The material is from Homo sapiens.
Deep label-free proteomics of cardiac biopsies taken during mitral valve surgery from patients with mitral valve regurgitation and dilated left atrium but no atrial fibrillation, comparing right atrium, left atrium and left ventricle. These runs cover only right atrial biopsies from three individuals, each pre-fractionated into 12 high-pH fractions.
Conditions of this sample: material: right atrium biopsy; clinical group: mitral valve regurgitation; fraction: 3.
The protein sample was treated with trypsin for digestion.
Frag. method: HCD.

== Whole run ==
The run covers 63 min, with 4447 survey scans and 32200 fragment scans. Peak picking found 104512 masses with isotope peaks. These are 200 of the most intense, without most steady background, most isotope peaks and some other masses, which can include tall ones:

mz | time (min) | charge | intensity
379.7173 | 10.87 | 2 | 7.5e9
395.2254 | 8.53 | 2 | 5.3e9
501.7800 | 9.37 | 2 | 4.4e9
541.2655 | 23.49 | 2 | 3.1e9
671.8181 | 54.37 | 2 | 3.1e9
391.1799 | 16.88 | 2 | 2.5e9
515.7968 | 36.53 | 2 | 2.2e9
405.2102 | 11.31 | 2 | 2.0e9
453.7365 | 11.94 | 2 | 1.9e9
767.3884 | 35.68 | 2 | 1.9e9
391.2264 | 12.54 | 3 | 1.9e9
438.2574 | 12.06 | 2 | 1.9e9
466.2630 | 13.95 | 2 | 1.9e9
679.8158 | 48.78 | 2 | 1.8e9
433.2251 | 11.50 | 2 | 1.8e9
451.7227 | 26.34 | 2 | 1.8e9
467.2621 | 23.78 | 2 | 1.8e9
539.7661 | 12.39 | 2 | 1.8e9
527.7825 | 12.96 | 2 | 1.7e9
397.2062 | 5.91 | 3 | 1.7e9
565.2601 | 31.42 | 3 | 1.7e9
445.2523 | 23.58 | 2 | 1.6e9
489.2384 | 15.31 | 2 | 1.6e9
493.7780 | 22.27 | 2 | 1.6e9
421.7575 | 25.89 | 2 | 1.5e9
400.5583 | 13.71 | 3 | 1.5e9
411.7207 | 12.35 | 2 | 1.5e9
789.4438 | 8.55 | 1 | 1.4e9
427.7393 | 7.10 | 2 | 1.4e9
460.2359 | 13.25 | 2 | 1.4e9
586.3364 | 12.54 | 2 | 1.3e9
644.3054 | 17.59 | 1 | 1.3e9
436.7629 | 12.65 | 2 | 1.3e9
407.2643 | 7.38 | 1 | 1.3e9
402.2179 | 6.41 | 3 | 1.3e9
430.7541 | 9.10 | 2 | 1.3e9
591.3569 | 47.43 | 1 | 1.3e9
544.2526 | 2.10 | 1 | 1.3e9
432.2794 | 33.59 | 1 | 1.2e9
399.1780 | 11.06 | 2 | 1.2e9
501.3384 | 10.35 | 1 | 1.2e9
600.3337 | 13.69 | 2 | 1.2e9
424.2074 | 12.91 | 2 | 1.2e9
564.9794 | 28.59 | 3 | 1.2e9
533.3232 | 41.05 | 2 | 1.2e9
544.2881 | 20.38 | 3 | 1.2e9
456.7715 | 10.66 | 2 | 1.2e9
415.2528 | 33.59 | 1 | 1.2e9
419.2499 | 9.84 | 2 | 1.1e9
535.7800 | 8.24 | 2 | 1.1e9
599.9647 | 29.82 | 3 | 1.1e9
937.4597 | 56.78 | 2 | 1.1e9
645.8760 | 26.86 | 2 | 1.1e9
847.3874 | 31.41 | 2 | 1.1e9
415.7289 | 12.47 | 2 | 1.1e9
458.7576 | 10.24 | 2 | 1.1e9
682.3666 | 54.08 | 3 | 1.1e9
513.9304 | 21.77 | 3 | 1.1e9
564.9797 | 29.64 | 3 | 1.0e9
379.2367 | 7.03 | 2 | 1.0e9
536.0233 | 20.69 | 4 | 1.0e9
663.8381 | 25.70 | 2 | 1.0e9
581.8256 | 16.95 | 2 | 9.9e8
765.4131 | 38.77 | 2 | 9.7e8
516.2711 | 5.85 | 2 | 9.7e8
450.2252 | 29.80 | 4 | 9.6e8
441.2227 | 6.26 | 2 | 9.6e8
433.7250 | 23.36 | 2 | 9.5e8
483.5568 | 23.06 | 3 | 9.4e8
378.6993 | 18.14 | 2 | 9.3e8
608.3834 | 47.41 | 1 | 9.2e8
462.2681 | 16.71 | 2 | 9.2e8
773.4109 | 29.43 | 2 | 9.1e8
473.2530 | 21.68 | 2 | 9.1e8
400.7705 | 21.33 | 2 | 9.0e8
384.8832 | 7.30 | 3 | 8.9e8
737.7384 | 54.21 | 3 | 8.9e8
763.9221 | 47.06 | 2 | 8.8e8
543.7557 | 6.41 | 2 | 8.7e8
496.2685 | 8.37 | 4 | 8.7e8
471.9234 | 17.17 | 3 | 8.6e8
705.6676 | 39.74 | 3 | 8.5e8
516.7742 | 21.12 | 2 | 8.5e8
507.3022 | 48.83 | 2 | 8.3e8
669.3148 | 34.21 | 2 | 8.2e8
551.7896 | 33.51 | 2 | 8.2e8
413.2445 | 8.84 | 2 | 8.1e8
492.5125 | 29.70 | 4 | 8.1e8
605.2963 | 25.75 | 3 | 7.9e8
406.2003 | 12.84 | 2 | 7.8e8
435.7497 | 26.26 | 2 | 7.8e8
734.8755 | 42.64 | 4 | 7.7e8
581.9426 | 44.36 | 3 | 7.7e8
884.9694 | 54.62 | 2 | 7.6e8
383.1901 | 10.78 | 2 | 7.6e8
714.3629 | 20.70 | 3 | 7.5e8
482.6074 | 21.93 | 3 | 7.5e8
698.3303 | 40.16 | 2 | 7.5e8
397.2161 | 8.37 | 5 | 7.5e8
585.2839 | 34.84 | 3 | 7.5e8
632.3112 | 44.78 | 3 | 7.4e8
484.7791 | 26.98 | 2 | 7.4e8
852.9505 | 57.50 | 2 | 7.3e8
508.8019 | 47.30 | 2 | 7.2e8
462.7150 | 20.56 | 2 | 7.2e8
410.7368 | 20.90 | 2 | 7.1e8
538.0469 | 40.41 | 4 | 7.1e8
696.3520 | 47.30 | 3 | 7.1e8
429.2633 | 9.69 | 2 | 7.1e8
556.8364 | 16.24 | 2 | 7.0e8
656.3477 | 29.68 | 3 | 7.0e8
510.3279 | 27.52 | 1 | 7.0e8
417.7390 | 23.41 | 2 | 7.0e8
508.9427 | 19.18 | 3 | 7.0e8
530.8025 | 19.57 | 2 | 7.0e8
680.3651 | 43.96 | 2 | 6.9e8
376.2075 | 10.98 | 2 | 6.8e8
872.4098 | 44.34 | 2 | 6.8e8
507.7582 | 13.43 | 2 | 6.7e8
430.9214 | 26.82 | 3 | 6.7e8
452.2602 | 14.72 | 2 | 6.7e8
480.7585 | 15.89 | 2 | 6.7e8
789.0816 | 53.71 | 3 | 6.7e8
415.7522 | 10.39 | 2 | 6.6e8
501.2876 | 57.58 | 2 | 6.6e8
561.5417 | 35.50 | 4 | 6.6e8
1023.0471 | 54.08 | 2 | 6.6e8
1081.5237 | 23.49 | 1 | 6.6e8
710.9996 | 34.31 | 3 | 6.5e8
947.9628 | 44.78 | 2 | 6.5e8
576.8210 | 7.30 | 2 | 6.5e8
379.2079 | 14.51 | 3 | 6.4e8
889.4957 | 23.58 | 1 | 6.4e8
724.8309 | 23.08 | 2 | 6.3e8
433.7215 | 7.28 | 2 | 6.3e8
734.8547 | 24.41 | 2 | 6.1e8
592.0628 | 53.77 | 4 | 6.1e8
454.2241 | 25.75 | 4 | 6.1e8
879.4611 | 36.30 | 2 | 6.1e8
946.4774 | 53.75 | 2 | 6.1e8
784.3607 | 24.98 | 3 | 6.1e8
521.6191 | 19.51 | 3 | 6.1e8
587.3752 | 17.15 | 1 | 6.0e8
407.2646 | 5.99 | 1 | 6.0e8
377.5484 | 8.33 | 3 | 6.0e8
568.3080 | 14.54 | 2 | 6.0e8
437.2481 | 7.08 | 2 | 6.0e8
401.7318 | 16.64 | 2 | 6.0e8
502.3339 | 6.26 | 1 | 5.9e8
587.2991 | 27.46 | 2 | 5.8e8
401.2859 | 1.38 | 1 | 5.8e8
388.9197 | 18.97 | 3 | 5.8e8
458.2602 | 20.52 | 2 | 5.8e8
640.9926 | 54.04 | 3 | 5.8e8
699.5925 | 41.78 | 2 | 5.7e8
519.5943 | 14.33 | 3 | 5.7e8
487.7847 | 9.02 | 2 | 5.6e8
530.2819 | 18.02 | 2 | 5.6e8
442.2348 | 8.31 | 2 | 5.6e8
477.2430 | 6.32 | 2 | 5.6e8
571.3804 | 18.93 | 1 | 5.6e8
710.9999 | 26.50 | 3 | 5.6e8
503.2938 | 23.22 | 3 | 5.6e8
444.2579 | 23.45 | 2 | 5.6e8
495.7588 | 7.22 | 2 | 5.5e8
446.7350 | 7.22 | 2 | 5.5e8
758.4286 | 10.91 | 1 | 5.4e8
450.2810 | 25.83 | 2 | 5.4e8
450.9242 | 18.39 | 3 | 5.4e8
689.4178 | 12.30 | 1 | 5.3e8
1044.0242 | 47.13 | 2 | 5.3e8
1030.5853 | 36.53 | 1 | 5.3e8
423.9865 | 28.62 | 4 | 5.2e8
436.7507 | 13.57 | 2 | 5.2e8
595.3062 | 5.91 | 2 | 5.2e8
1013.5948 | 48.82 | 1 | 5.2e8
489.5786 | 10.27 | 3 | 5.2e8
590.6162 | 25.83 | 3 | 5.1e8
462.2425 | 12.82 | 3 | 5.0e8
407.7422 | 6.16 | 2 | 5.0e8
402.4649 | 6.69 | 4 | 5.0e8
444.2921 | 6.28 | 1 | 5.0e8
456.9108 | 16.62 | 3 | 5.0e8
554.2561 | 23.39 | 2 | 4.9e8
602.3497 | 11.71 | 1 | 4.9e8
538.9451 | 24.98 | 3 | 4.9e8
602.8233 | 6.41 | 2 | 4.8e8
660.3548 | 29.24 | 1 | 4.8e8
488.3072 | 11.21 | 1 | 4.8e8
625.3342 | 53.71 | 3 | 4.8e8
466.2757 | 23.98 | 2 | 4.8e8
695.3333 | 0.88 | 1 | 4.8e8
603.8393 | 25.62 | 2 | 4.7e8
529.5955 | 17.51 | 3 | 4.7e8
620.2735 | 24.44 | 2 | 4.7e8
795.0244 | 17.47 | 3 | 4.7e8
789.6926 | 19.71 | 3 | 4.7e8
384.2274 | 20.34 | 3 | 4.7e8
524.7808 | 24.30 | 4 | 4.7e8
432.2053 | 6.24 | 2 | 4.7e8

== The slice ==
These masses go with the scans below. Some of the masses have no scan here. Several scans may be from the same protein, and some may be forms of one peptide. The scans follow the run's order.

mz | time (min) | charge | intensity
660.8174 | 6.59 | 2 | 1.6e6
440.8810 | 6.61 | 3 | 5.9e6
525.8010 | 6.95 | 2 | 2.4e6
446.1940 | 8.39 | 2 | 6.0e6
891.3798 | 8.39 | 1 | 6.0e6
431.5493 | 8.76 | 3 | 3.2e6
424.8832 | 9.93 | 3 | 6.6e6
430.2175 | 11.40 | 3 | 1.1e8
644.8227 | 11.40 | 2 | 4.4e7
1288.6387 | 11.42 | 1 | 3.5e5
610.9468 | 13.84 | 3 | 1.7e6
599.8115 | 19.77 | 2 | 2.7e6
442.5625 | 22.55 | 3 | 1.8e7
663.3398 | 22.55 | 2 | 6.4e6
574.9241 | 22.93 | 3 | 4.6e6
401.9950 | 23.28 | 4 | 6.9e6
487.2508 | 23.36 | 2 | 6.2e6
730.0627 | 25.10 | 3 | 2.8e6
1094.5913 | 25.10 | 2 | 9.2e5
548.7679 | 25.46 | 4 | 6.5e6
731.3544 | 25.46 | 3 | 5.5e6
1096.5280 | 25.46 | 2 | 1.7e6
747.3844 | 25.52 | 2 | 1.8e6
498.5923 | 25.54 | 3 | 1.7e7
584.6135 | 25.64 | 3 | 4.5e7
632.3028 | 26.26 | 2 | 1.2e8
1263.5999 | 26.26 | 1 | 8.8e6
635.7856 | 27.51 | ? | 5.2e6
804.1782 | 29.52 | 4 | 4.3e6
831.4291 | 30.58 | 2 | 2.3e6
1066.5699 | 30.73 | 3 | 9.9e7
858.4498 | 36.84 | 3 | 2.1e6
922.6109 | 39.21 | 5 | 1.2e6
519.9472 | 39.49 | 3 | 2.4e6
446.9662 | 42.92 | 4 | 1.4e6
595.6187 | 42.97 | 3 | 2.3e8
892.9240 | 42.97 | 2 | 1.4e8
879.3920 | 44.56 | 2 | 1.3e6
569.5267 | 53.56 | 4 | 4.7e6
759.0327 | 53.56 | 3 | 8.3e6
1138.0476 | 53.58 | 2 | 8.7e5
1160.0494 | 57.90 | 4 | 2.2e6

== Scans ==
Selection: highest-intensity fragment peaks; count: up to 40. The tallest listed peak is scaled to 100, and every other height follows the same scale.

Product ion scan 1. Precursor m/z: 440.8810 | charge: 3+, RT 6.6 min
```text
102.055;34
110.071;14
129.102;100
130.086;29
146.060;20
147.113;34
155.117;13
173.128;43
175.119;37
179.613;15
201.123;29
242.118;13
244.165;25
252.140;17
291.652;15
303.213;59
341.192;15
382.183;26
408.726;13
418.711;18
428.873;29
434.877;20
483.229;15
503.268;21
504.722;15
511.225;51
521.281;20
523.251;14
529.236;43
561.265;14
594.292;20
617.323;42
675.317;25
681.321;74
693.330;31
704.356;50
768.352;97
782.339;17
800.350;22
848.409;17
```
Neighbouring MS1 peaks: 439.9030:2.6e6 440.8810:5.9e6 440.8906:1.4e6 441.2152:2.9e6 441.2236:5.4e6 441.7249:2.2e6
First choice: ENREVGDW(diox)RK (prob. 90%)
Fragment assignments:
- 147.113: y1 +K
- 303.213: y2 +R
- 521.281: y3 +W(diox)
- 693.330: y5 +GD
- 529.236: b4
- 800.350: b7 +VGD
- 129.102: y1-H2O
- 130.086: y1-NH3
- 503.268: y3-H2O
- 675.317: y5-H2O
- 382.183: b3-H2O
- 511.225: b4-H2O
- 782.339: b7-H2O
- 102.055: a1
- 434.877: parent-H2O+++

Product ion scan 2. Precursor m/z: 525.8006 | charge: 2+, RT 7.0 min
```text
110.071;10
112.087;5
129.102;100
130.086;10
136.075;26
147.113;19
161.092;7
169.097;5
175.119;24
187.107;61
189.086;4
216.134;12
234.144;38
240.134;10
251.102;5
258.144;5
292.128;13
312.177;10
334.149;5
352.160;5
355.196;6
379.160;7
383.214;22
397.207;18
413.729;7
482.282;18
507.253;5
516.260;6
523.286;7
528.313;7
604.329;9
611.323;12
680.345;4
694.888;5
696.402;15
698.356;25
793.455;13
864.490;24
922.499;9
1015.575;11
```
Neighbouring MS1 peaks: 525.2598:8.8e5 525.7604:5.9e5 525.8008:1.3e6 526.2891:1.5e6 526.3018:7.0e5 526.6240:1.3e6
First choice: KEAAKPAPAPA (prob. 99%)
Fragment assignments:
- 187.107: y2 +PA
- 355.196: y4 +PA
- 523.286: y6 +PA
- 922.499: y10
- 258.144: b2 +KE
- 528.313: b5 +AAK
- 696.402: b7 +PA
- 793.455: b8 +P
- 864.490: b9 +A
- 169.097: y2-H2O
- 240.134: b2-H2O

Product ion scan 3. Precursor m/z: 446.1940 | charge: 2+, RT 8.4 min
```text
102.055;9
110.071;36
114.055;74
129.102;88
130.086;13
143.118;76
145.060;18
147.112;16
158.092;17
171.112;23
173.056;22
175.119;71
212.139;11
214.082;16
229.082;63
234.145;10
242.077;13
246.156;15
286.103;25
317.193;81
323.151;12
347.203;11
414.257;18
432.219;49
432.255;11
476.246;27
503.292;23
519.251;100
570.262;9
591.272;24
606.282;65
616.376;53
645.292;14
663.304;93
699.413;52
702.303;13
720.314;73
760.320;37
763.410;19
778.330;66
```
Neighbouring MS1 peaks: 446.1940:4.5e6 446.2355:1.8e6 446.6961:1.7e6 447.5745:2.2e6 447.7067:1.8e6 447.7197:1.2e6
First choice: (ac)-ADGSSDAAR (prob. 99%)
Fragment assignments:
- 175.119: y1 +R
- 246.156: y2 +A
- 317.193: y3 +A
- 432.219: y4 +D
- 519.251: y5 +S
- 606.282: y6 +S
- 663.304: y7 +G
- 778.330: y8 +D
- 114.055: b1 +(ac)-A
- 229.082: b2 +D
- 286.103: b3 +G
- 158.092: y1-NH3
- 645.292: y7-H2O
- 323.151: y7-H2O++
- 760.320: y8-H2O
- 145.060: int GS
- 173.056: int DG
Apparently also in the isolation window: KM(ox)LAAVSR (2+, m/z 446.26): y4 432.255, y5 503.292, y6 616.376, y7 763.410

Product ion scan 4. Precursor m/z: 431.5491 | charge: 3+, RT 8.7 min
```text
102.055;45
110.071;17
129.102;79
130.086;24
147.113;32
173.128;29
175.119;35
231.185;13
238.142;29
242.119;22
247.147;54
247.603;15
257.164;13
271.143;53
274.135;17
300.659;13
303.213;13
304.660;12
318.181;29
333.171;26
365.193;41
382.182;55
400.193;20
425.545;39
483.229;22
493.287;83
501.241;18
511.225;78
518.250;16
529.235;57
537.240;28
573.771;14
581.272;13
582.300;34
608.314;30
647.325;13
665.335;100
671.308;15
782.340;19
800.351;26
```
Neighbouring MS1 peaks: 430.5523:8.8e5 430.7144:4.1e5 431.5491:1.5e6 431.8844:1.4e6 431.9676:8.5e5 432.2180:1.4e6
Compared with scan 1, the neutral mass is about 28.00 Da lighter. The peaks in common include scan 1's b4, b7, y1 and y2. Moved by the same mass: scan 1's y3 to 493.287, y5 to 665.335.
First choice: ENREVGDW(kyn)RK (prob. 90%)
Fragment assignments:
- 147.113: y1 +K
- 303.213: y2 +R
- 493.287: y3 +W(kyn)
- 247.147: y3++
- 608.314: y4 +D
- 304.660: y4++
- 665.335: y5 +G
- 333.171: y5++
- 582.300: y9++
- 400.193: b3 +ENR
- 529.235: b4 +E
- 800.351: b7 +VGD
- 573.771: b9++ +W(kyn)R
- 129.102: y1-H2O
- 130.086: y1-NH3
- 647.325: y5-H2O
- 382.182: b3-H2O
- 511.225: b4-H2O
- 782.340: b7-H2O
- 102.055: a1
- 501.241: a4
- 425.545: parent-H2O+++

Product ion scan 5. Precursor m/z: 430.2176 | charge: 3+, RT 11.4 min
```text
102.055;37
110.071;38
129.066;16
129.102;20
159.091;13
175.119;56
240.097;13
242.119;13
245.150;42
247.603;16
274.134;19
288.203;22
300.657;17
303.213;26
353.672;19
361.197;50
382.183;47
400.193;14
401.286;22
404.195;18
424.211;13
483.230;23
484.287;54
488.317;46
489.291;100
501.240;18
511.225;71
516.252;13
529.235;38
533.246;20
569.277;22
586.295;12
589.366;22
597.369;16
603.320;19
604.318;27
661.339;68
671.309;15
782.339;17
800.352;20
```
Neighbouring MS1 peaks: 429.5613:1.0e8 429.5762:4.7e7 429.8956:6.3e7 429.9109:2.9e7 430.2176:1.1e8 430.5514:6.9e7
Compared with scan 4, this peptide measures about 3.99 Da lighter. The peaks in common include scan 4's b3, b4, b7 and y2. Moved by the same mass, divided by the ion's charge: scan 4's y3 to 489.291, y3++ to 245.150, y4 to 604.318, y5 to 661.339.
First choice: ENREVGDWRK (prob. 99%)
Fragment assignments:
- 303.213: y2 +RK
- 489.291: y3 +W
- 245.150: y3++
- 604.318: y4 +D
- 661.339: y5 +G
- 400.193: b3 +ENR
- 529.235: b4 +E
- 800.352: b7 +VGD
- 129.102: y1-H2O
- 382.183: b3-H2O
- 511.225: b4-H2O
- 782.339: b7-H2O
- 102.055: a1
- 501.240: a4
- 424.211: parent-H2O+++
- 159.091: immonium W

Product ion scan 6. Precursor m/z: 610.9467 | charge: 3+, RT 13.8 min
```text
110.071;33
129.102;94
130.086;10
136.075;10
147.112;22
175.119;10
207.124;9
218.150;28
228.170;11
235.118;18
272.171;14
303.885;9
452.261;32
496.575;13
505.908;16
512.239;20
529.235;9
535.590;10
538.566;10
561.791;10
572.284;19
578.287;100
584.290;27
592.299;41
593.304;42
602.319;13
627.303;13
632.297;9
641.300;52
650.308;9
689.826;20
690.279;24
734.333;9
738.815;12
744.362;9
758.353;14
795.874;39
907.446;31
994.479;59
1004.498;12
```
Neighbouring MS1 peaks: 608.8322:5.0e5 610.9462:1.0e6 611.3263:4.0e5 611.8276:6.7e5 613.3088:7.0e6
First choice: RS(ph)SNYRAYATEPHAK (prob. 45%) or RSS(ph)NYRAYATEPHAK (prob. 40%)
Positional isomers that this scan does not fully resolve.
Fragment assignments, taking the likeliest candidate:
- 147.112: y1 +K
- 218.150: y2 +A
- 452.261: y4 +PH
- 738.815: b12++
- 129.102: y1-H2O
- 130.086: y1-NH3
- 641.300: b11-H3PO4++
- 689.826: b12-H3PO4++
- 758.353: b13-H3PO4++
- 578.287: parent-H3PO4+++
- 110.071: immonium H
- 136.075: immonium Y

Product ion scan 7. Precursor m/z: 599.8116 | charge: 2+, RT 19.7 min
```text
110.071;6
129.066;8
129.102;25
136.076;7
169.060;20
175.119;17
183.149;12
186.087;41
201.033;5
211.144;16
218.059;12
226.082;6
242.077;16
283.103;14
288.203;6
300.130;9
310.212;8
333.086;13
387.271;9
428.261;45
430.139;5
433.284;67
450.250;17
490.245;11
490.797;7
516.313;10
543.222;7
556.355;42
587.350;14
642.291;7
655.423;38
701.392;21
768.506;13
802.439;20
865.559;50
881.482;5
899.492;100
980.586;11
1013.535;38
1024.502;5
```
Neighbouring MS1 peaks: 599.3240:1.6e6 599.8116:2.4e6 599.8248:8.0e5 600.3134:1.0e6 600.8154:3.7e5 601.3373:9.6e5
First choice: GQNPTNAEVLR (prob. 99%)
Fragment assignments:
- 175.119: y1 +R
- 288.203: y2 +L
- 387.271: y3 +V
- 516.313: y4 +E
- 587.350: y5 +A
- 701.392: y6 +N
- 802.439: y7 +T
- 899.492: y8 +P
- 450.250: y8++
- 1013.535: y9 +N
- 186.087: b2 +GQ
- 300.130: b3 +N
- 1024.502: b10
- 881.482: y8-H2O
- 169.060: b2-NH3
- 283.103: b3-NH3

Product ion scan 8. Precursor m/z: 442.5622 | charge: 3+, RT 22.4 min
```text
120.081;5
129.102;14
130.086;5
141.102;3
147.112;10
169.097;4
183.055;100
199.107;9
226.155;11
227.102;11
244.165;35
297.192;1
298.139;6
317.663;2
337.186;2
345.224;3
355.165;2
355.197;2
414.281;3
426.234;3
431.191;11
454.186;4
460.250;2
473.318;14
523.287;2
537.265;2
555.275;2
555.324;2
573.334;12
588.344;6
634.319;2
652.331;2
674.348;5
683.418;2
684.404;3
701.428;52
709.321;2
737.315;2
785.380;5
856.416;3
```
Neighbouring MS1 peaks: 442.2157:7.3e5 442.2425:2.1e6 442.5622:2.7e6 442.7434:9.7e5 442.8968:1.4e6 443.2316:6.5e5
First choice: PEAPKEPAFDPK (prob. 99%)
Fragment assignments:
- 147.112: y1 +K
- 244.165: y2 +P
- 674.348: y6
- 227.102: b2 +PE
- 298.139: b3 +A
- 523.287: b5 +PK
- 652.331: b6 +E
- 129.102: y1-H2O
- 130.086: y1-NH3
- 226.155: y2-H2O
- 785.380: y7-H2O
- 634.319: b6-H2O
- 317.663: b6-H2O++
- 199.107: a2
- 297.192: int APK
- 337.186: int PKE-H2O
- 355.197: int PKE
- 426.234: int EAPK
- 431.191: int PAFD
- 120.081: immonium F

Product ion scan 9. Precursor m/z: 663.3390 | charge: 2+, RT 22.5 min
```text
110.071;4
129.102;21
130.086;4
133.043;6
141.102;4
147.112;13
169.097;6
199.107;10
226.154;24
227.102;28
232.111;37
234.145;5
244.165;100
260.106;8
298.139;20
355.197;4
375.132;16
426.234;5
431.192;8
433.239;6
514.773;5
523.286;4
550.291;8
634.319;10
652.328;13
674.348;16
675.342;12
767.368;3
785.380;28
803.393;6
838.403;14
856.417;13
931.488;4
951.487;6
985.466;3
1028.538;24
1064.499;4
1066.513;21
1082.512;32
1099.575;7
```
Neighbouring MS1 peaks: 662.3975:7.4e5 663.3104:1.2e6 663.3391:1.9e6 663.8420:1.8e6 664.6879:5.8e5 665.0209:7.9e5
The same neutral mass as scan 8, at another charge and at about the same time. Shared peaks include that scan's b2, b3, b5, b6, y1, y2 and y6.
First choice: PEAPKEPAFDPK (prob. 99%)
Fragment assignments:
- 147.112: y1 +K
- 244.165: y2 +P
- 674.348: y6
- 803.393: y7 +E
- 931.488: y8 +K
- 1028.538: y9 +P
- 514.773: y9++
- 1099.575: y10 +A
- 550.291: y10++
- 227.102: b2 +PE
- 298.139: b3 +A
- 523.286: b5 +PK
- 652.328: b6 +E
- 1082.512: b10
- 129.102: y1-H2O
- 130.086: y1-NH3
- 226.154: y2-H2O
- 785.380: y7-H2O
- 634.319: b6-H2O
- 1064.499: b10-H2O
- 199.107: a2
- 141.102: int AP-CO
- 169.097: int AP
- 355.197: int PKE
- 426.234: int EAPK
- 431.192: int PAFD

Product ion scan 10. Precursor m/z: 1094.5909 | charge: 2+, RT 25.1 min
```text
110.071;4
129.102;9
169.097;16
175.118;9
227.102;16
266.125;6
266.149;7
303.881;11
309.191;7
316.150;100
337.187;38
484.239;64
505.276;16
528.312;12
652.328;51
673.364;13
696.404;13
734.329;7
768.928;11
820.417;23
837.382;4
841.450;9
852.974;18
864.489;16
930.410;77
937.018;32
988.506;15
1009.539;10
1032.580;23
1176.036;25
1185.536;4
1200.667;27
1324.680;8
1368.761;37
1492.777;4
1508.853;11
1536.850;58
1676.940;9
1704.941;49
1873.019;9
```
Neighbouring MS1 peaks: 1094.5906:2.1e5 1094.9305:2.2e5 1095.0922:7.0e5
Relative to scan 2, the neutral mass is about 1137.58 Da heavier. Recurring here: scan 2's b5, b7 and b9. Moved by the same mass: that scan's y2 to 1324.680 (y15 here), y4 to 1492.777 (y17 here).
First choice: KEAAKPAPAPAPAPAPAPAPAPEA (prob. 90%)
Fragment assignments:
- 316.150: y3 +PEA
- 484.239: y5 +PA
- 652.328: y7 +PA
- 820.417: y9 +PA
- 988.506: y11 +PA
- 1324.680: y15
- 1492.777: y17 +PA
- 528.312: b5
- 696.404: b7 +PA
- 864.489: b9 +PA
- 1032.580: b11 +PA
- 1200.667: b13 +PA
- 1368.761: b15 +PA
- 1536.850: b17 +PA
- 768.928: b17++
- 1704.941: b19 +PA
- 852.974: b19++
- 1873.019: b21 +PA
- 937.018: b21++
- 1508.853: a17
- 1676.940: a19
- 169.097: int PA
- 227.102: int PE
- 266.149: int PAP
- 337.187: int PAPA
- 505.276: int PAPAPA

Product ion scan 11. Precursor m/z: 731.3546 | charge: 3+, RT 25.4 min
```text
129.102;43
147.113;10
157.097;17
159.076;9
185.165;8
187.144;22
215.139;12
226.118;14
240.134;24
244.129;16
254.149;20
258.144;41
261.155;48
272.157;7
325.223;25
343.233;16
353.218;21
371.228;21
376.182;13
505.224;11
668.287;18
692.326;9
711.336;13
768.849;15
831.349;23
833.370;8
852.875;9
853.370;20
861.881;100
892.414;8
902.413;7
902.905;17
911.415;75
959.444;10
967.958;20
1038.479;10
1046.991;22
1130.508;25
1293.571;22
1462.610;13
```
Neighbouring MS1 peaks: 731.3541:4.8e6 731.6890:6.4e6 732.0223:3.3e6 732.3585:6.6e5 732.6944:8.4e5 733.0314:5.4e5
First choice: VGTLVGEDKYGNKYYEDNK (prob. 99%)
Fragment assignments:
- 147.113: y1 +K
- 261.155: y2 +N
- 376.182: y3 +D
- 505.224: y4 +E
- 668.287: y5 +Y
- 831.349: y6 +Y
- 959.444: y7 +K
- 1130.508: y9 +GN
- 1293.571: y10 +Y
- 711.336: y11++ +K
- 768.849: y12++ +D
- 833.370: y13++ +E
- 861.881: y14++ +G
- 911.415: y15++ +V
- 967.958: y16++ +L
- 1046.991: y18++ +GT
- 157.097: b2 +VG
- 258.144: b3 +T
- 371.228: b4 +L
- 244.129: y2-NH3
- 852.875: y14-H2O++
- 853.370: y14-NH3++
- 902.413: y15-H2O++
- 902.905: y15-NH3++
- 1038.479: y18-NH3++
- 240.134: b3-H2O
- 353.218: b4-H2O
- 129.102: a2
- 343.233: a4
- 159.076: int GT
- 187.144: int TL-CO
- 215.139: int TL
- 254.149: int GTL-H2O
- 272.157: int GTL

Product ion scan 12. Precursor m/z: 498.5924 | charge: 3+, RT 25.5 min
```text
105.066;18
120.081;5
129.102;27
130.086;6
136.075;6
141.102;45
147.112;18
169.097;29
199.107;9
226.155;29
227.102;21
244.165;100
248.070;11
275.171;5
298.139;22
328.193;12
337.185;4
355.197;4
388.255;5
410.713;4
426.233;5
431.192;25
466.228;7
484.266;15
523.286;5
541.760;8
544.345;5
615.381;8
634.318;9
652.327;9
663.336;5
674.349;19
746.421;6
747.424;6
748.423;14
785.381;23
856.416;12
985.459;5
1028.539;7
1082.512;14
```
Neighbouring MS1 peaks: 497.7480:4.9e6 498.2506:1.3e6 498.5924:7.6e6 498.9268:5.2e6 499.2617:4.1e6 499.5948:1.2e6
Against scan 8, the neutral mass is about 168.09 Da heavier. Shared peaks include that scan's y1, y2 and y6. Shifted by that mass: scan 8's b3 to 466.228 (b5 here).
First choice: PAPEAPKEPAFDPK (prob. 90%)
Fragment assignments:
- 147.112: y1 +K
- 244.165: y2 +P
- 674.349: y6
- 1028.539: y9 +PKE
- 663.336: y12++ +PEA
- 169.097: b2 +PA
- 466.228: b5 +PEA
- 410.713: b8++ +PKE
- 129.102: y1-H2O
- 130.086: y1-NH3
- 226.155: y2-H2O
- 785.381: y7-H2O
- 337.185: b7-H2O++
- 141.102: a2
- 199.107: int PE-CO
- 227.102: int PE
- 298.139: int APE
- 355.197: int PKE
- 426.233: int EAPK
- 431.192: int PAFD
- 523.286: int PEAPK
- 652.327: int PEAPKE
- 120.081: immonium F

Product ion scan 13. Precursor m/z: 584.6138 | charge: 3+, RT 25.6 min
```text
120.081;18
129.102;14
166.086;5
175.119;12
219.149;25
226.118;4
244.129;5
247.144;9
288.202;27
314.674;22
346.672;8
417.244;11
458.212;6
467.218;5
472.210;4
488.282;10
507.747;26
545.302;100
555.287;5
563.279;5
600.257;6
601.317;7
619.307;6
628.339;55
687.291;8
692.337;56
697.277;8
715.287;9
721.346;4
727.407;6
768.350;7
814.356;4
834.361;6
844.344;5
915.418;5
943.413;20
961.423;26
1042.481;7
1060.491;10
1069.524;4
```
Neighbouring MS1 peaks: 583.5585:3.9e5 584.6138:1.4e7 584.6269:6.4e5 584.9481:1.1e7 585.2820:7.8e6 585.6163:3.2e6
First choice: VFDKESN(-nh3)GTVM(ox)GAELR (prob. 70%)
Fragment assignments:
- 175.119: y1 +R
- 288.202: y2 +L
- 417.244: y3 +E
- 488.282: y4 +A
- 545.302: y5 +G
- 692.337: y6 +M(ox)
- 346.672: y6++
- 247.144: b2 +VF
- 619.307: b5 +DKE
- 961.423: b9
- 1060.491: b10 +V
- 628.339: y6-CH4SO
- 314.674: y6-CH4SO++
- 727.407: y7-CH4SO
- 1069.524: y11-CH4SO
- 943.413: b9-H2O
- 472.210: b9-H2O++
- 1042.481: b10-H2O
- 219.149: a2
- 563.279: parent-CH4SO+++
- 244.129: int DK
- 120.081: immonium F

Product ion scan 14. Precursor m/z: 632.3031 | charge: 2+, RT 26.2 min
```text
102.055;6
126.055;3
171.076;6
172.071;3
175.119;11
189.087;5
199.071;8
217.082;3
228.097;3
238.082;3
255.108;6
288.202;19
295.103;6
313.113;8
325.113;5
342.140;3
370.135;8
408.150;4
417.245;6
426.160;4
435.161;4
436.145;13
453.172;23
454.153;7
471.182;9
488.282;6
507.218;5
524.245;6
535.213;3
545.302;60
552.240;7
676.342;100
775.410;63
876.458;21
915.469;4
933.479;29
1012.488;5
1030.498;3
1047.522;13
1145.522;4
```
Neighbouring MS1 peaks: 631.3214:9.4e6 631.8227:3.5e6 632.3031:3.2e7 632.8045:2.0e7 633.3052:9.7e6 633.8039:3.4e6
First choice: ESNGTVMGAELR (prob. 99%)
Fragment assignments:
- 175.119: y1 +R
- 288.202: y2 +L
- 417.245: y3 +E
- 488.282: y4 +A
- 545.302: y5 +G
- 676.342: y6 +M
- 775.410: y7 +V
- 876.458: y8 +T
- 933.479: y9 +G
- 1047.522: y10 +N
- 217.082: b2 +ES
- 915.469: y9-H2O
- 1030.498: y10-NH3
- 199.071: b2-H2O
- 313.113: b3-H2O
- 370.135: b4-H2O
- 471.182: b5-H2O
- 102.055: a1
- 189.087: a2
- 172.071: int NG

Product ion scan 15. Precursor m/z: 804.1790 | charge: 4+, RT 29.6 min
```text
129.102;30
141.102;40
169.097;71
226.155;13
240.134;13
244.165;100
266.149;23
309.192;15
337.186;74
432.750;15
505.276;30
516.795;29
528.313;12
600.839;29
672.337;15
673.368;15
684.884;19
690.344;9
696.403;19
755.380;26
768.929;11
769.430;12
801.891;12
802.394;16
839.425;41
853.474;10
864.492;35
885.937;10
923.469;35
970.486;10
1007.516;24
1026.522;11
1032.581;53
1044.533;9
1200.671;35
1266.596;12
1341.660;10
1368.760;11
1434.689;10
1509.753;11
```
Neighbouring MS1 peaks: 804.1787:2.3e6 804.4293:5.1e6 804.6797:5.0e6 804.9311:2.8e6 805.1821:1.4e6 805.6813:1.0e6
First choice: KEAAKPAPAPAPAPAPAPAPAPEAPKEP(ox)AFDPK (prob. 35%)
Fragment assignments:
- 244.165: y2 +PK
- 690.344: y6
- 1044.533: y9 +PKE
- 1341.660: y12 +PEA
- 1509.753: y14 +PA
- 755.380: y14++
- 839.425: y16++ +PA
- 923.469: y18++ +PA
- 1007.516: y20++ +PA
- 528.313: b5
- 696.403: b7 +PA
- 864.492: b9 +PA
- 432.750: b9++
- 1032.581: b11 +PA
- 516.795: b11++
- 1200.671: b13 +PA
- 600.839: b13++
- 1368.760: b15 +PA
- 684.884: b15++
- 768.929: b17++ +PA
- 129.102: y1-H2O
- 226.155: y2-H2O
- 672.337: y6-H2O
- 1026.522: y9-H2O
- 240.134: b2-H2O
- 141.102: int PA-CO
- 169.097: int PA
- 266.149: int PAP
- 337.186: int PAPA
- 505.276: int PAPAPA
- 769.430: b17++ 13C

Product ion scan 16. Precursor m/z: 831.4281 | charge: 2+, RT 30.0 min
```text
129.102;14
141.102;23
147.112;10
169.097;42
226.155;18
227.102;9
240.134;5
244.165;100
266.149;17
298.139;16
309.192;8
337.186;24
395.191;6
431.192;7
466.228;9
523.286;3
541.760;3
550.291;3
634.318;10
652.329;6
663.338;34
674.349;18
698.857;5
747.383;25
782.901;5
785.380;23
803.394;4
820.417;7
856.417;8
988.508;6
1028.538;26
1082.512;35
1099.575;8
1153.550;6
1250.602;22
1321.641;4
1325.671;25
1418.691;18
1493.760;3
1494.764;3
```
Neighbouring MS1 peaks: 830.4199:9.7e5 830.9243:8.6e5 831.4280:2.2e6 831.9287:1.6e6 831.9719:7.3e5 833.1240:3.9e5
Relative to scan 12, the neutral mass is about 168.09 Da heavier. The peaks in common include scan 12's b2, y1, y2, y6, y9 and y12++. Moved by the same mass: scan 12's b5 to 634.318 (b7 here).
First choice: PAPAPEAPKEPAFDPK (prob. 99%)
Fragment assignments:
- 147.112: y1 +K
- 244.165: y2 +P
- 674.349: y6
- 803.394: y7 +E
- 1028.538: y9 +PK
- 1099.575: y10 +A
- 550.291: y10++
- 1325.671: y12 +PE
- 663.338: y12++
- 698.857: y13++ +A
- 1493.760: y14 +P
- 747.383: y14++
- 782.901: y15++ +A
- 169.097: b2 +PA
- 266.149: b3 +P
- 337.186: b4 +A
- 634.318: b7 +PEA
- 988.508: b10 +PKE
- 1418.691: b14
- 129.102: y1-H2O
- 226.155: y2-H2O
- 785.380: y7-H2O
- 141.102: a2
- 309.192: a4
- 227.102: int PE
- 240.134: int APA
- 298.139: int APE
- 395.191: int PAPE
- 431.192: int PAFD
- 466.228: int PAPEA
- 523.286: int PEAPK
- 652.329: int PEAPKE
- 1494.764: y14 13C

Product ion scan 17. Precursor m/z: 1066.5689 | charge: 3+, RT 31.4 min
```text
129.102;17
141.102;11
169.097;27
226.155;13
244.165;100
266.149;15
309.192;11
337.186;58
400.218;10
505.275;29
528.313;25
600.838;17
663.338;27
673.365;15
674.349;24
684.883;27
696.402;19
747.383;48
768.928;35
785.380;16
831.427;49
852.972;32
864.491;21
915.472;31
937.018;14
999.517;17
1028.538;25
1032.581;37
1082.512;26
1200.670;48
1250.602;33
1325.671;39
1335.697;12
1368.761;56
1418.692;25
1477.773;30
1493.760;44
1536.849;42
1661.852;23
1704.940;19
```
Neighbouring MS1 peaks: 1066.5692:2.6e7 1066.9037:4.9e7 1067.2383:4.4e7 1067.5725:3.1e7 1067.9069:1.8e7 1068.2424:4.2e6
Compared with scan 10, the neutral mass is about 1009.52 Da heavier. Recurring here: that scan's b11, b13, b15, b17, b17++, b19, b19++ and b21++. Shifted by that mass: that scan's y3 to 1325.671 (y12 here), y5 to 1493.760 (y14 here), y7 to 1661.852 (y16 here).
First choice: KEAAKPAPAPAPAPAPAPAPAPEAPKEPAFDPK (prob. 90%)
Fragment assignments:
- 244.165: y2 +PK
- 674.349: y6
- 1028.538: y9 +PKE
- 1325.671: y12 +PEA
- 663.338: y12++
- 1493.760: y14 +PA
- 747.383: y14++
- 1661.852: y16 +PA
- 831.427: y16++
- 915.472: y18++ +PA
- 999.517: y20++ +PA
- 1335.697: y28++
- 400.218: b4
- 528.313: b5 +K
- 696.402: b7 +PA
- 864.491: b9 +PA
- 1032.581: b11 +PA
- 1200.670: b13 +PA
- 600.838: b13++
- 1368.761: b15 +PA
- 684.883: b15++
- 1536.849: b17 +PA
- 768.928: b17++
- 1704.940: b19 +PA
- 852.972: b19++
- 937.018: b21++ +PA
- 1477.773: b31++
- 129.102: y1-H2O
- 226.155: y2-H2O
- 785.380: y7-H2O
- 141.102: int PA-CO
- 169.097: int PA
- 266.149: int PAP
- 337.186: int PAPA
- 505.275: int PAPAPA

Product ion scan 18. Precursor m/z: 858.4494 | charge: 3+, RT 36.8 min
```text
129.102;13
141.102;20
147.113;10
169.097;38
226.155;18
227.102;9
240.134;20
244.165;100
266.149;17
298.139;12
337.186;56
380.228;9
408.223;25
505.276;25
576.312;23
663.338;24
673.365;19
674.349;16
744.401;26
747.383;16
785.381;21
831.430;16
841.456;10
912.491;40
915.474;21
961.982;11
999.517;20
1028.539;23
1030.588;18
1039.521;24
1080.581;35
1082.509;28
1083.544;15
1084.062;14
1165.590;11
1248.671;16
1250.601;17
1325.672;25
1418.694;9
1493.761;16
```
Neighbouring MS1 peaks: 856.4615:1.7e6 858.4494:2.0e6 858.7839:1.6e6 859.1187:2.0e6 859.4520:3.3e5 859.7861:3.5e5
Compared with scan 16, the neutral mass is about 911.48 Da heavier. Recurring here: scan 16's y1, y2, y6, y9, y12, y12++, y14 and y14++. Moved by the same mass: that scan's b4 to 1248.671 (b15 here).
First choice: PAAPAPAPAPAPAPAPEAPKEPAFDPK (prob. 60%) or APAPAPAPAPAPAPAPEAPKEPAFDPK (prob. 15%)
Two adjacent residues could be the other way round.
Fragment assignments, taking the likeliest candidate:
- 147.113: y1 +K
- 244.165: y2 +P
- 674.349: y6
- 1028.539: y9 +PKE
- 1325.672: y12 +PEA
- 663.338: y12++
- 1493.761: y14 +PA
- 747.383: y14++
- 831.430: y16++ +PA
- 915.474: y18++ +PA
- 999.517: y20++ +PA
- 169.097: b2 +PA
- 240.134: b3 +A
- 337.186: b4 +P
- 408.223: b5 +A
- 505.276: b6 +P
- 576.312: b7 +A
- 673.365: b8 +P
- 744.401: b9 +A
- 841.456: b10 +P
- 912.491: b11 +A
- 1080.581: b13 +PA
- 1248.671: b15 +PA
- 1165.590: b25++
- 129.102: y1-H2O
- 226.155: y2-H2O
- 785.381: y7-H2O
- 141.102: a2
- 380.228: a5
- 227.102: int PE
- 266.149: int PAP
- 298.139: int APE

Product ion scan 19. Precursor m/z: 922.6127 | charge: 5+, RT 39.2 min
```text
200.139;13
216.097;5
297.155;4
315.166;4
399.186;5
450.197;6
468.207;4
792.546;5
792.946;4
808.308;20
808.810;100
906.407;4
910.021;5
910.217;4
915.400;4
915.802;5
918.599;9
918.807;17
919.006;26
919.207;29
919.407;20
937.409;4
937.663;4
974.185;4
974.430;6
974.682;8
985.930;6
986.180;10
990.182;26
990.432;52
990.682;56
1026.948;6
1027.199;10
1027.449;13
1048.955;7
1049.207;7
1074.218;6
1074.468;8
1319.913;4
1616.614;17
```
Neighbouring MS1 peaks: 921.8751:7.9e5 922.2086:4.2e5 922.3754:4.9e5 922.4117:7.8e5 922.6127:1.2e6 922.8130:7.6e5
First choice: QSVTSFPDADAFHHQVHDDDLLSSSEEEC(cam)KDRERPM(ox)YGR via the M+2 peak (prob. 50%)
Fragment assignments:
- 399.186: y9+++
- 1319.913: y33+++
- 216.097: b2 +QS
- 315.166: b3 +V
- 297.155: b3-H2O
- 918.599: parent-H2O^5
- 918.807: parent-NH3^5
- 919.006: parent-NH3^5 13C
- 919.207: parent-NH3^5 13C2
- 919.407: parent-NH3^5 13C3

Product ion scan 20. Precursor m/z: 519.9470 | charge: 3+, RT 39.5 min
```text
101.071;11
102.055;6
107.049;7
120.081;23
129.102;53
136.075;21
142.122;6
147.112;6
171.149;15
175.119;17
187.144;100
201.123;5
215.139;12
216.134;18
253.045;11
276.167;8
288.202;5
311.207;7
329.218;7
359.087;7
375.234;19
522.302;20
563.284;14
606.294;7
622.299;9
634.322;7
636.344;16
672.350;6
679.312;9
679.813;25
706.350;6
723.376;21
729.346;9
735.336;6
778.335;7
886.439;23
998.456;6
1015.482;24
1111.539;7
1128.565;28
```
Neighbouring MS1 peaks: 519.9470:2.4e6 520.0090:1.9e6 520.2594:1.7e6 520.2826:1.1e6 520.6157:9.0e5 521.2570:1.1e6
First choice: TISKLEYSNFSIR (prob. 99%)
Fragment assignments:
- 175.119: y1 +R
- 288.202: y2 +I
- 375.234: y3 +S
- 522.302: y4 +F
- 636.344: y5 +N
- 723.376: y6 +S
- 886.439: y7 +Y
- 1015.482: y8 +E
- 1128.565: y9 +L
- 672.350: y11++ +SK
- 215.139: b2 +TI
- 706.350: y6-NH3
- 998.456: y8-NH3
- 1111.539: y9-NH3
- 187.144: a2
- 201.123: int IS
- 216.134: int SK
- 311.207: int ISK-H2O
- 329.218: int ISK
- 102.055: immonium E
- 120.081: immonium F
- 136.075: immonium Y

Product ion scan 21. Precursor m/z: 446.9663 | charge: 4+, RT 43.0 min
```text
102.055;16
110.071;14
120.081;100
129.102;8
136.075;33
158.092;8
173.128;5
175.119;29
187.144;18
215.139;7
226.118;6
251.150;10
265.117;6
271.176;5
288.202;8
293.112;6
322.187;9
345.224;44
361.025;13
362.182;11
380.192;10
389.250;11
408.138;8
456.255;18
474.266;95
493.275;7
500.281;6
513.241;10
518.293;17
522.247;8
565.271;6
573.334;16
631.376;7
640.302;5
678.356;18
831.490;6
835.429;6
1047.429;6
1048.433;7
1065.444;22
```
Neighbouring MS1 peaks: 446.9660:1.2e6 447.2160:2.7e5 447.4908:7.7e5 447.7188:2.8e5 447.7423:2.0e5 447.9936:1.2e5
First choice: NKEQGTYEDFVEGLR (prob. 98%)
Fragment assignments:
- 175.119: y1 +R
- 288.202: y2 +L
- 345.224: y3 +G
- 474.266: y4 +E
- 573.334: y5 +V
- 835.429: y7 +DF
- 1065.444: b9
- 158.092: y1-NH3
- 271.176: y2-NH3
- 456.255: y4-H2O
- 226.118: b2-NH3
- 640.302: b6-H2O
- 1047.429: b9-H2O
- 265.117: int TY
- 293.112: int YE
- 408.138: int YED
- 102.055: immonium E
- 120.081: immonium F
- 136.075: immonium Y
- 1048.433: b9-H2O 13C
Apparently also in the isolation window: HLEINPDHSIIETLR (4+, m/z 447.49): b2 251.150, b3 380.192, y3 389.250, b4 493.275, y4 518.293, y5 631.376, y7 831.490

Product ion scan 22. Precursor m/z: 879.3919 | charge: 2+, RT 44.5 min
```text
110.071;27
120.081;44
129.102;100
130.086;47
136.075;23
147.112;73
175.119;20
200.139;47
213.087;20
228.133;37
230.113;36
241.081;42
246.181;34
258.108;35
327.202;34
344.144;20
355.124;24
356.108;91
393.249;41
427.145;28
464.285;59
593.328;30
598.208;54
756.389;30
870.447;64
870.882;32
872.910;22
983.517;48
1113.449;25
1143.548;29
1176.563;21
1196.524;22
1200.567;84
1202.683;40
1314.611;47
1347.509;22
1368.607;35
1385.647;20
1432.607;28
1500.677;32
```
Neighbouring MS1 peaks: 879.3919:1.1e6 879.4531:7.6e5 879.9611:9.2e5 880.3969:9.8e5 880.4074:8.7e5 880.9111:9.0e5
First choice: QEDANGC(cam)INYEAFVK (prob. 99%)
Fragment assignments:
- 147.112: y1 +K
- 246.181: y2 +V
- 393.249: y3 +F
- 464.285: y4 +A
- 593.328: y5 +E
- 756.389: y6 +Y
- 983.517: y8 +IN
- 1143.548: y9 +C(cam)
- 1200.567: y10 +G
- 1314.611: y11 +N
- 1385.647: y12 +A
- 1500.677: y13 +D
- 258.108: b2 +QE
- 129.102: y1-H2O
- 130.086: y1-NH3
- 241.081: b2-NH3
- 355.124: b3-H2O
- 356.108: b3-NH3
- 427.145: b4-NH3
- 598.208: b6-NH3
- 230.113: a2
- 870.882: parent-NH3++
- 200.139: int IN-CO
- 228.133: int IN
- 120.081: immonium F
- 136.075: immonium Y

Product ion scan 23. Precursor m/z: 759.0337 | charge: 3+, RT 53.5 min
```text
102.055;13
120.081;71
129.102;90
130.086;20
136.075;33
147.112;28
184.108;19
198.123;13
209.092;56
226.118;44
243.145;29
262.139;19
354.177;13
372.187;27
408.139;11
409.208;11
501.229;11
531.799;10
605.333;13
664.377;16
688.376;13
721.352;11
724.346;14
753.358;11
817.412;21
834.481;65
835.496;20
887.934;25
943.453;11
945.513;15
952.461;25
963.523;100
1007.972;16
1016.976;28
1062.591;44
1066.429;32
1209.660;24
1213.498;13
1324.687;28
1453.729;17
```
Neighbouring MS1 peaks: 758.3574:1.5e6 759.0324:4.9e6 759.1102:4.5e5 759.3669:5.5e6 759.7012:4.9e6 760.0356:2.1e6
First choice: NKEQ(deam)GTYEDFVEGLRVFDK (prob. 99%)
Fragment assignments:
- 147.112: y1 +K
- 262.139: y2 +D
- 409.208: y3 +F
- 664.377: y5 +RV
- 834.481: y7 +GL
- 963.523: y8 +E
- 1062.591: y9 +V
- 531.799: y9++
- 1209.660: y10 +F
- 605.333: y10++
- 1324.687: y11 +D
- 1453.729: y12 +E
- 887.934: y15++ +GTY
- 952.461: y16++ +Q(deam)
- 1016.976: y17++ +E
- 243.145: b2 +NK
- 372.187: b3 +E
- 501.229: b4 +Q(deam)
- 1066.429: b9
- 1213.498: b10 +F
- 129.102: y1-H2O
- 130.086: y1-NH3
- 945.513: y8-H2O
- 943.453: y16-H2O++
- 1007.972: y17-H2O++
- 226.118: b2-NH3
- 354.177: b3-H2O
- 753.358: parent-NH3+++
- 408.139: int YED
- 102.055: immonium E
- 120.081: immonium F
- 136.075: immonium Y

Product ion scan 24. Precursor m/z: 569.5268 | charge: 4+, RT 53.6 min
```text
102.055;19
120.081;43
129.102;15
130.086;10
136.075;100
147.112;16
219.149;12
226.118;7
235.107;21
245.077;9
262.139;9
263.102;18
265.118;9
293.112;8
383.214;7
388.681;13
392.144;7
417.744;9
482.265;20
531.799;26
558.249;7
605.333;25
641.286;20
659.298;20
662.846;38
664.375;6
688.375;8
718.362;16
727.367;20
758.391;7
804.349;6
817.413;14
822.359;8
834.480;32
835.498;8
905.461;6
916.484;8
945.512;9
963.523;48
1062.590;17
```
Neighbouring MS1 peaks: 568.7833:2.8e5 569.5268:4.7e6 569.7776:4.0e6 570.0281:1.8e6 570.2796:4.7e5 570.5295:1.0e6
The same neutral mass as scan 23, in a different charge state and at about the same time. A modification may sit on another residue here, which would move the fragments between the two sites. Recurring here: scan 23's y1, y2, y5, y7, y8, y9, y9++ and y10++.
First choice: N(deam)KEQGTYEDFVEGLRVFDK (prob. 50%) or NKEQ(deam)GTYEDFVEGLRVFDK (prob. 45%)
Positional isomers that this scan does not fully resolve.
Fragment assignments, taking the likeliest candidate:
- 147.112: y1 +K
- 262.139: y2 +D
- 664.375: y5 +RVF
- 834.480: y7 +GL
- 417.744: y7++
- 963.523: y8 +E
- 482.265: y8++
- 1062.590: y9 +V
- 531.799: y9++
- 605.333: y10++ +F
- 662.846: y11++ +D
- 727.367: y12++ +E
- 558.249: b5
- 659.298: b6 +T
- 822.359: b7 +Y
- 129.102: y1-H2O
- 130.086: y1-NH3
- 945.512: y8-H2O
- 718.362: y12-H2O++
- 226.118: b2-H2O
- 641.286: b6-H2O
- 804.349: b7-H2O
- 235.107: int DF-CO
- 245.077: int ED
- 263.102: int DF
- 265.118: int TY
- 293.112: int YE
- 392.144: int EDF
- 102.055: immonium E
- 120.081: immonium F
- 136.075: immonium Y

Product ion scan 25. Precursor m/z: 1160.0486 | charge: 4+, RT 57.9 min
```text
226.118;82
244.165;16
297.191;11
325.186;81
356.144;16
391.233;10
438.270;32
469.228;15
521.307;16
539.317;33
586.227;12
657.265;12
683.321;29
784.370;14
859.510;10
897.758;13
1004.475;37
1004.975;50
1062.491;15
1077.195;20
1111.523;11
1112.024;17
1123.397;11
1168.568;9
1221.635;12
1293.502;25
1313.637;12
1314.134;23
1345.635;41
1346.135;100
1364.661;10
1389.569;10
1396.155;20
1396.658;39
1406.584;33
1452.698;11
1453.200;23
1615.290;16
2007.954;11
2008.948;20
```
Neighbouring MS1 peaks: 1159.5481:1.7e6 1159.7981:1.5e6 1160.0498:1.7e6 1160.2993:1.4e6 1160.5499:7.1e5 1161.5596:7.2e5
First choice: none found

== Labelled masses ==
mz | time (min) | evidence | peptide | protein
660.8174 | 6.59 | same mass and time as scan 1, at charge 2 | ENREVGDW(diox)RK | TNNI3
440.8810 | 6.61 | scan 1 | ENREVGDW(diox)RK | TNNI3
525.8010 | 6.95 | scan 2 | KEAAKPAPAPA | MYL4
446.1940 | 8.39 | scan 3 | (ac)-ADGSSDAAR | TNNI3
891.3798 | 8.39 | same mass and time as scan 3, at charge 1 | (ac)-ADGSSDAAR | TNNI3
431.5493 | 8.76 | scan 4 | ENREVGDW(kyn)RK | TNNI3
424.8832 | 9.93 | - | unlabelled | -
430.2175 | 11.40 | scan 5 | ENREVGDWRK | TNNI3
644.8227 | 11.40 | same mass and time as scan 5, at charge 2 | ENREVGDWRK | TNNI3
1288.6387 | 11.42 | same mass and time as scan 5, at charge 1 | ENREVGDWRK | TNNI3
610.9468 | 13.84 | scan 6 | RS(ph)SNYRAYATEPHAK (only a guess) | TNNI3, if the peptide is right
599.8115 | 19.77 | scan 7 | GQNPTNAEVLR | MYL4
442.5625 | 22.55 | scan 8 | PEAPKEPAFDPK | MYL4
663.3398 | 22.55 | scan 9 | PEAPKEPAFDPK | MYL4
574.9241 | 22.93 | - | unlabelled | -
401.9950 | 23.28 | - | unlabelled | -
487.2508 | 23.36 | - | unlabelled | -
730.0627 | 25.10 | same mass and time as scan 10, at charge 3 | KEAAKPAPAPAPAPAPAPAPAPEA | MYL4
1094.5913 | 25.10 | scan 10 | KEAAKPAPAPAPAPAPAPAPAPEA | MYL4
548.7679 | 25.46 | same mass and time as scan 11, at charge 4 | VGTLVGEDKYGNKYYEDNK | NDUFA12
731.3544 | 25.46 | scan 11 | VGTLVGEDKYGNKYYEDNK | NDUFA12
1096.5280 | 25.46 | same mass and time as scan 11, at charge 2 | VGTLVGEDKYGNKYYEDNK | NDUFA12
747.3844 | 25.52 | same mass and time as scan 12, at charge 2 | PAPEAPKEPAFDPK | MYL4
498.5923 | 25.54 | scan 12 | PAPEAPKEPAFDPK | MYL4
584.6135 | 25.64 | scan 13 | VFDKESN(-nh3)GTVM(ox)GAELR (uncertain) | MYL4, if the peptide is right
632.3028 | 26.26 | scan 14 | ESNGTVMGAELR | MYL4
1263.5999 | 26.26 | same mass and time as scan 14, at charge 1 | ESNGTVMGAELR | MYL4
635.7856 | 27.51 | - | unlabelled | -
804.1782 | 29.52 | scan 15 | KEAAKPAPAPAPAPAPAPAPAPEAPKEP(ox)AFDPK (only a guess) | MYL4, if the peptide is right
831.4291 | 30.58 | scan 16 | PAPAPEAPKEPAFDPK | MYL4
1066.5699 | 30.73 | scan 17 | KEAAKPAPAPAPAPAPAPAPAPEAPKEPAFDPK | MYL4
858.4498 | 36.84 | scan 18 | PAAPAPAPAPAPAPAPEAPKEPAFDPK (uncertain) | -
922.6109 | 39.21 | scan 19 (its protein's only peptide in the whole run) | QSVTSFPDADAFHHQVHDDDLLSSSEEEC(cam)KDRERPM(ox)YGR via the M+2 peak (uncertain) | EMD, if the peptide is right (rests on one peptide)
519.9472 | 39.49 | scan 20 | TISKLEYSNFSIR | ACYP2
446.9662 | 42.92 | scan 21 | NKEQGTYEDFVEGLR | MYL4
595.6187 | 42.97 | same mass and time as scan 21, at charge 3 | NKEQGTYEDFVEGLR | MYL4
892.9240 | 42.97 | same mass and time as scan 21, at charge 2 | NKEQGTYEDFVEGLR | MYL4
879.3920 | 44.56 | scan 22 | QEDANGC(cam)INYEAFVK | MYL4
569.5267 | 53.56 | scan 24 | N(deam)KEQGTYEDFVEGLRVFDK (site uncertain) | MYL4
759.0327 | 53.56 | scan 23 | NKEQ(deam)GTYEDFVEGLRVFDK | MYL4
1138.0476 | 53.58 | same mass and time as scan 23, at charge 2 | NKEQ(deam)GTYEDFVEGLRVFDK | MYL4
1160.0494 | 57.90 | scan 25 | unlabelled | -

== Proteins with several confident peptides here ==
- Scans 1, 3, 4 and 5: 2 peptides of Troponin I, cardiac muscle (TNNI3, P19429). These scans cover residues 2-10 and 184-193 of its 210 residues. Scan 6 may belong here too.
- Scans 2, 7, 8, 9, 10, 12, 14, 16, 17, 21, 22, 23 and 24: 11 peptides of Myosin light chain 4 (MYL4, P12829). These scans cover residues 10-42, 86-96, 126-156 and 178-192 of its 197 residues. Scans 13 and 15 may belong here too.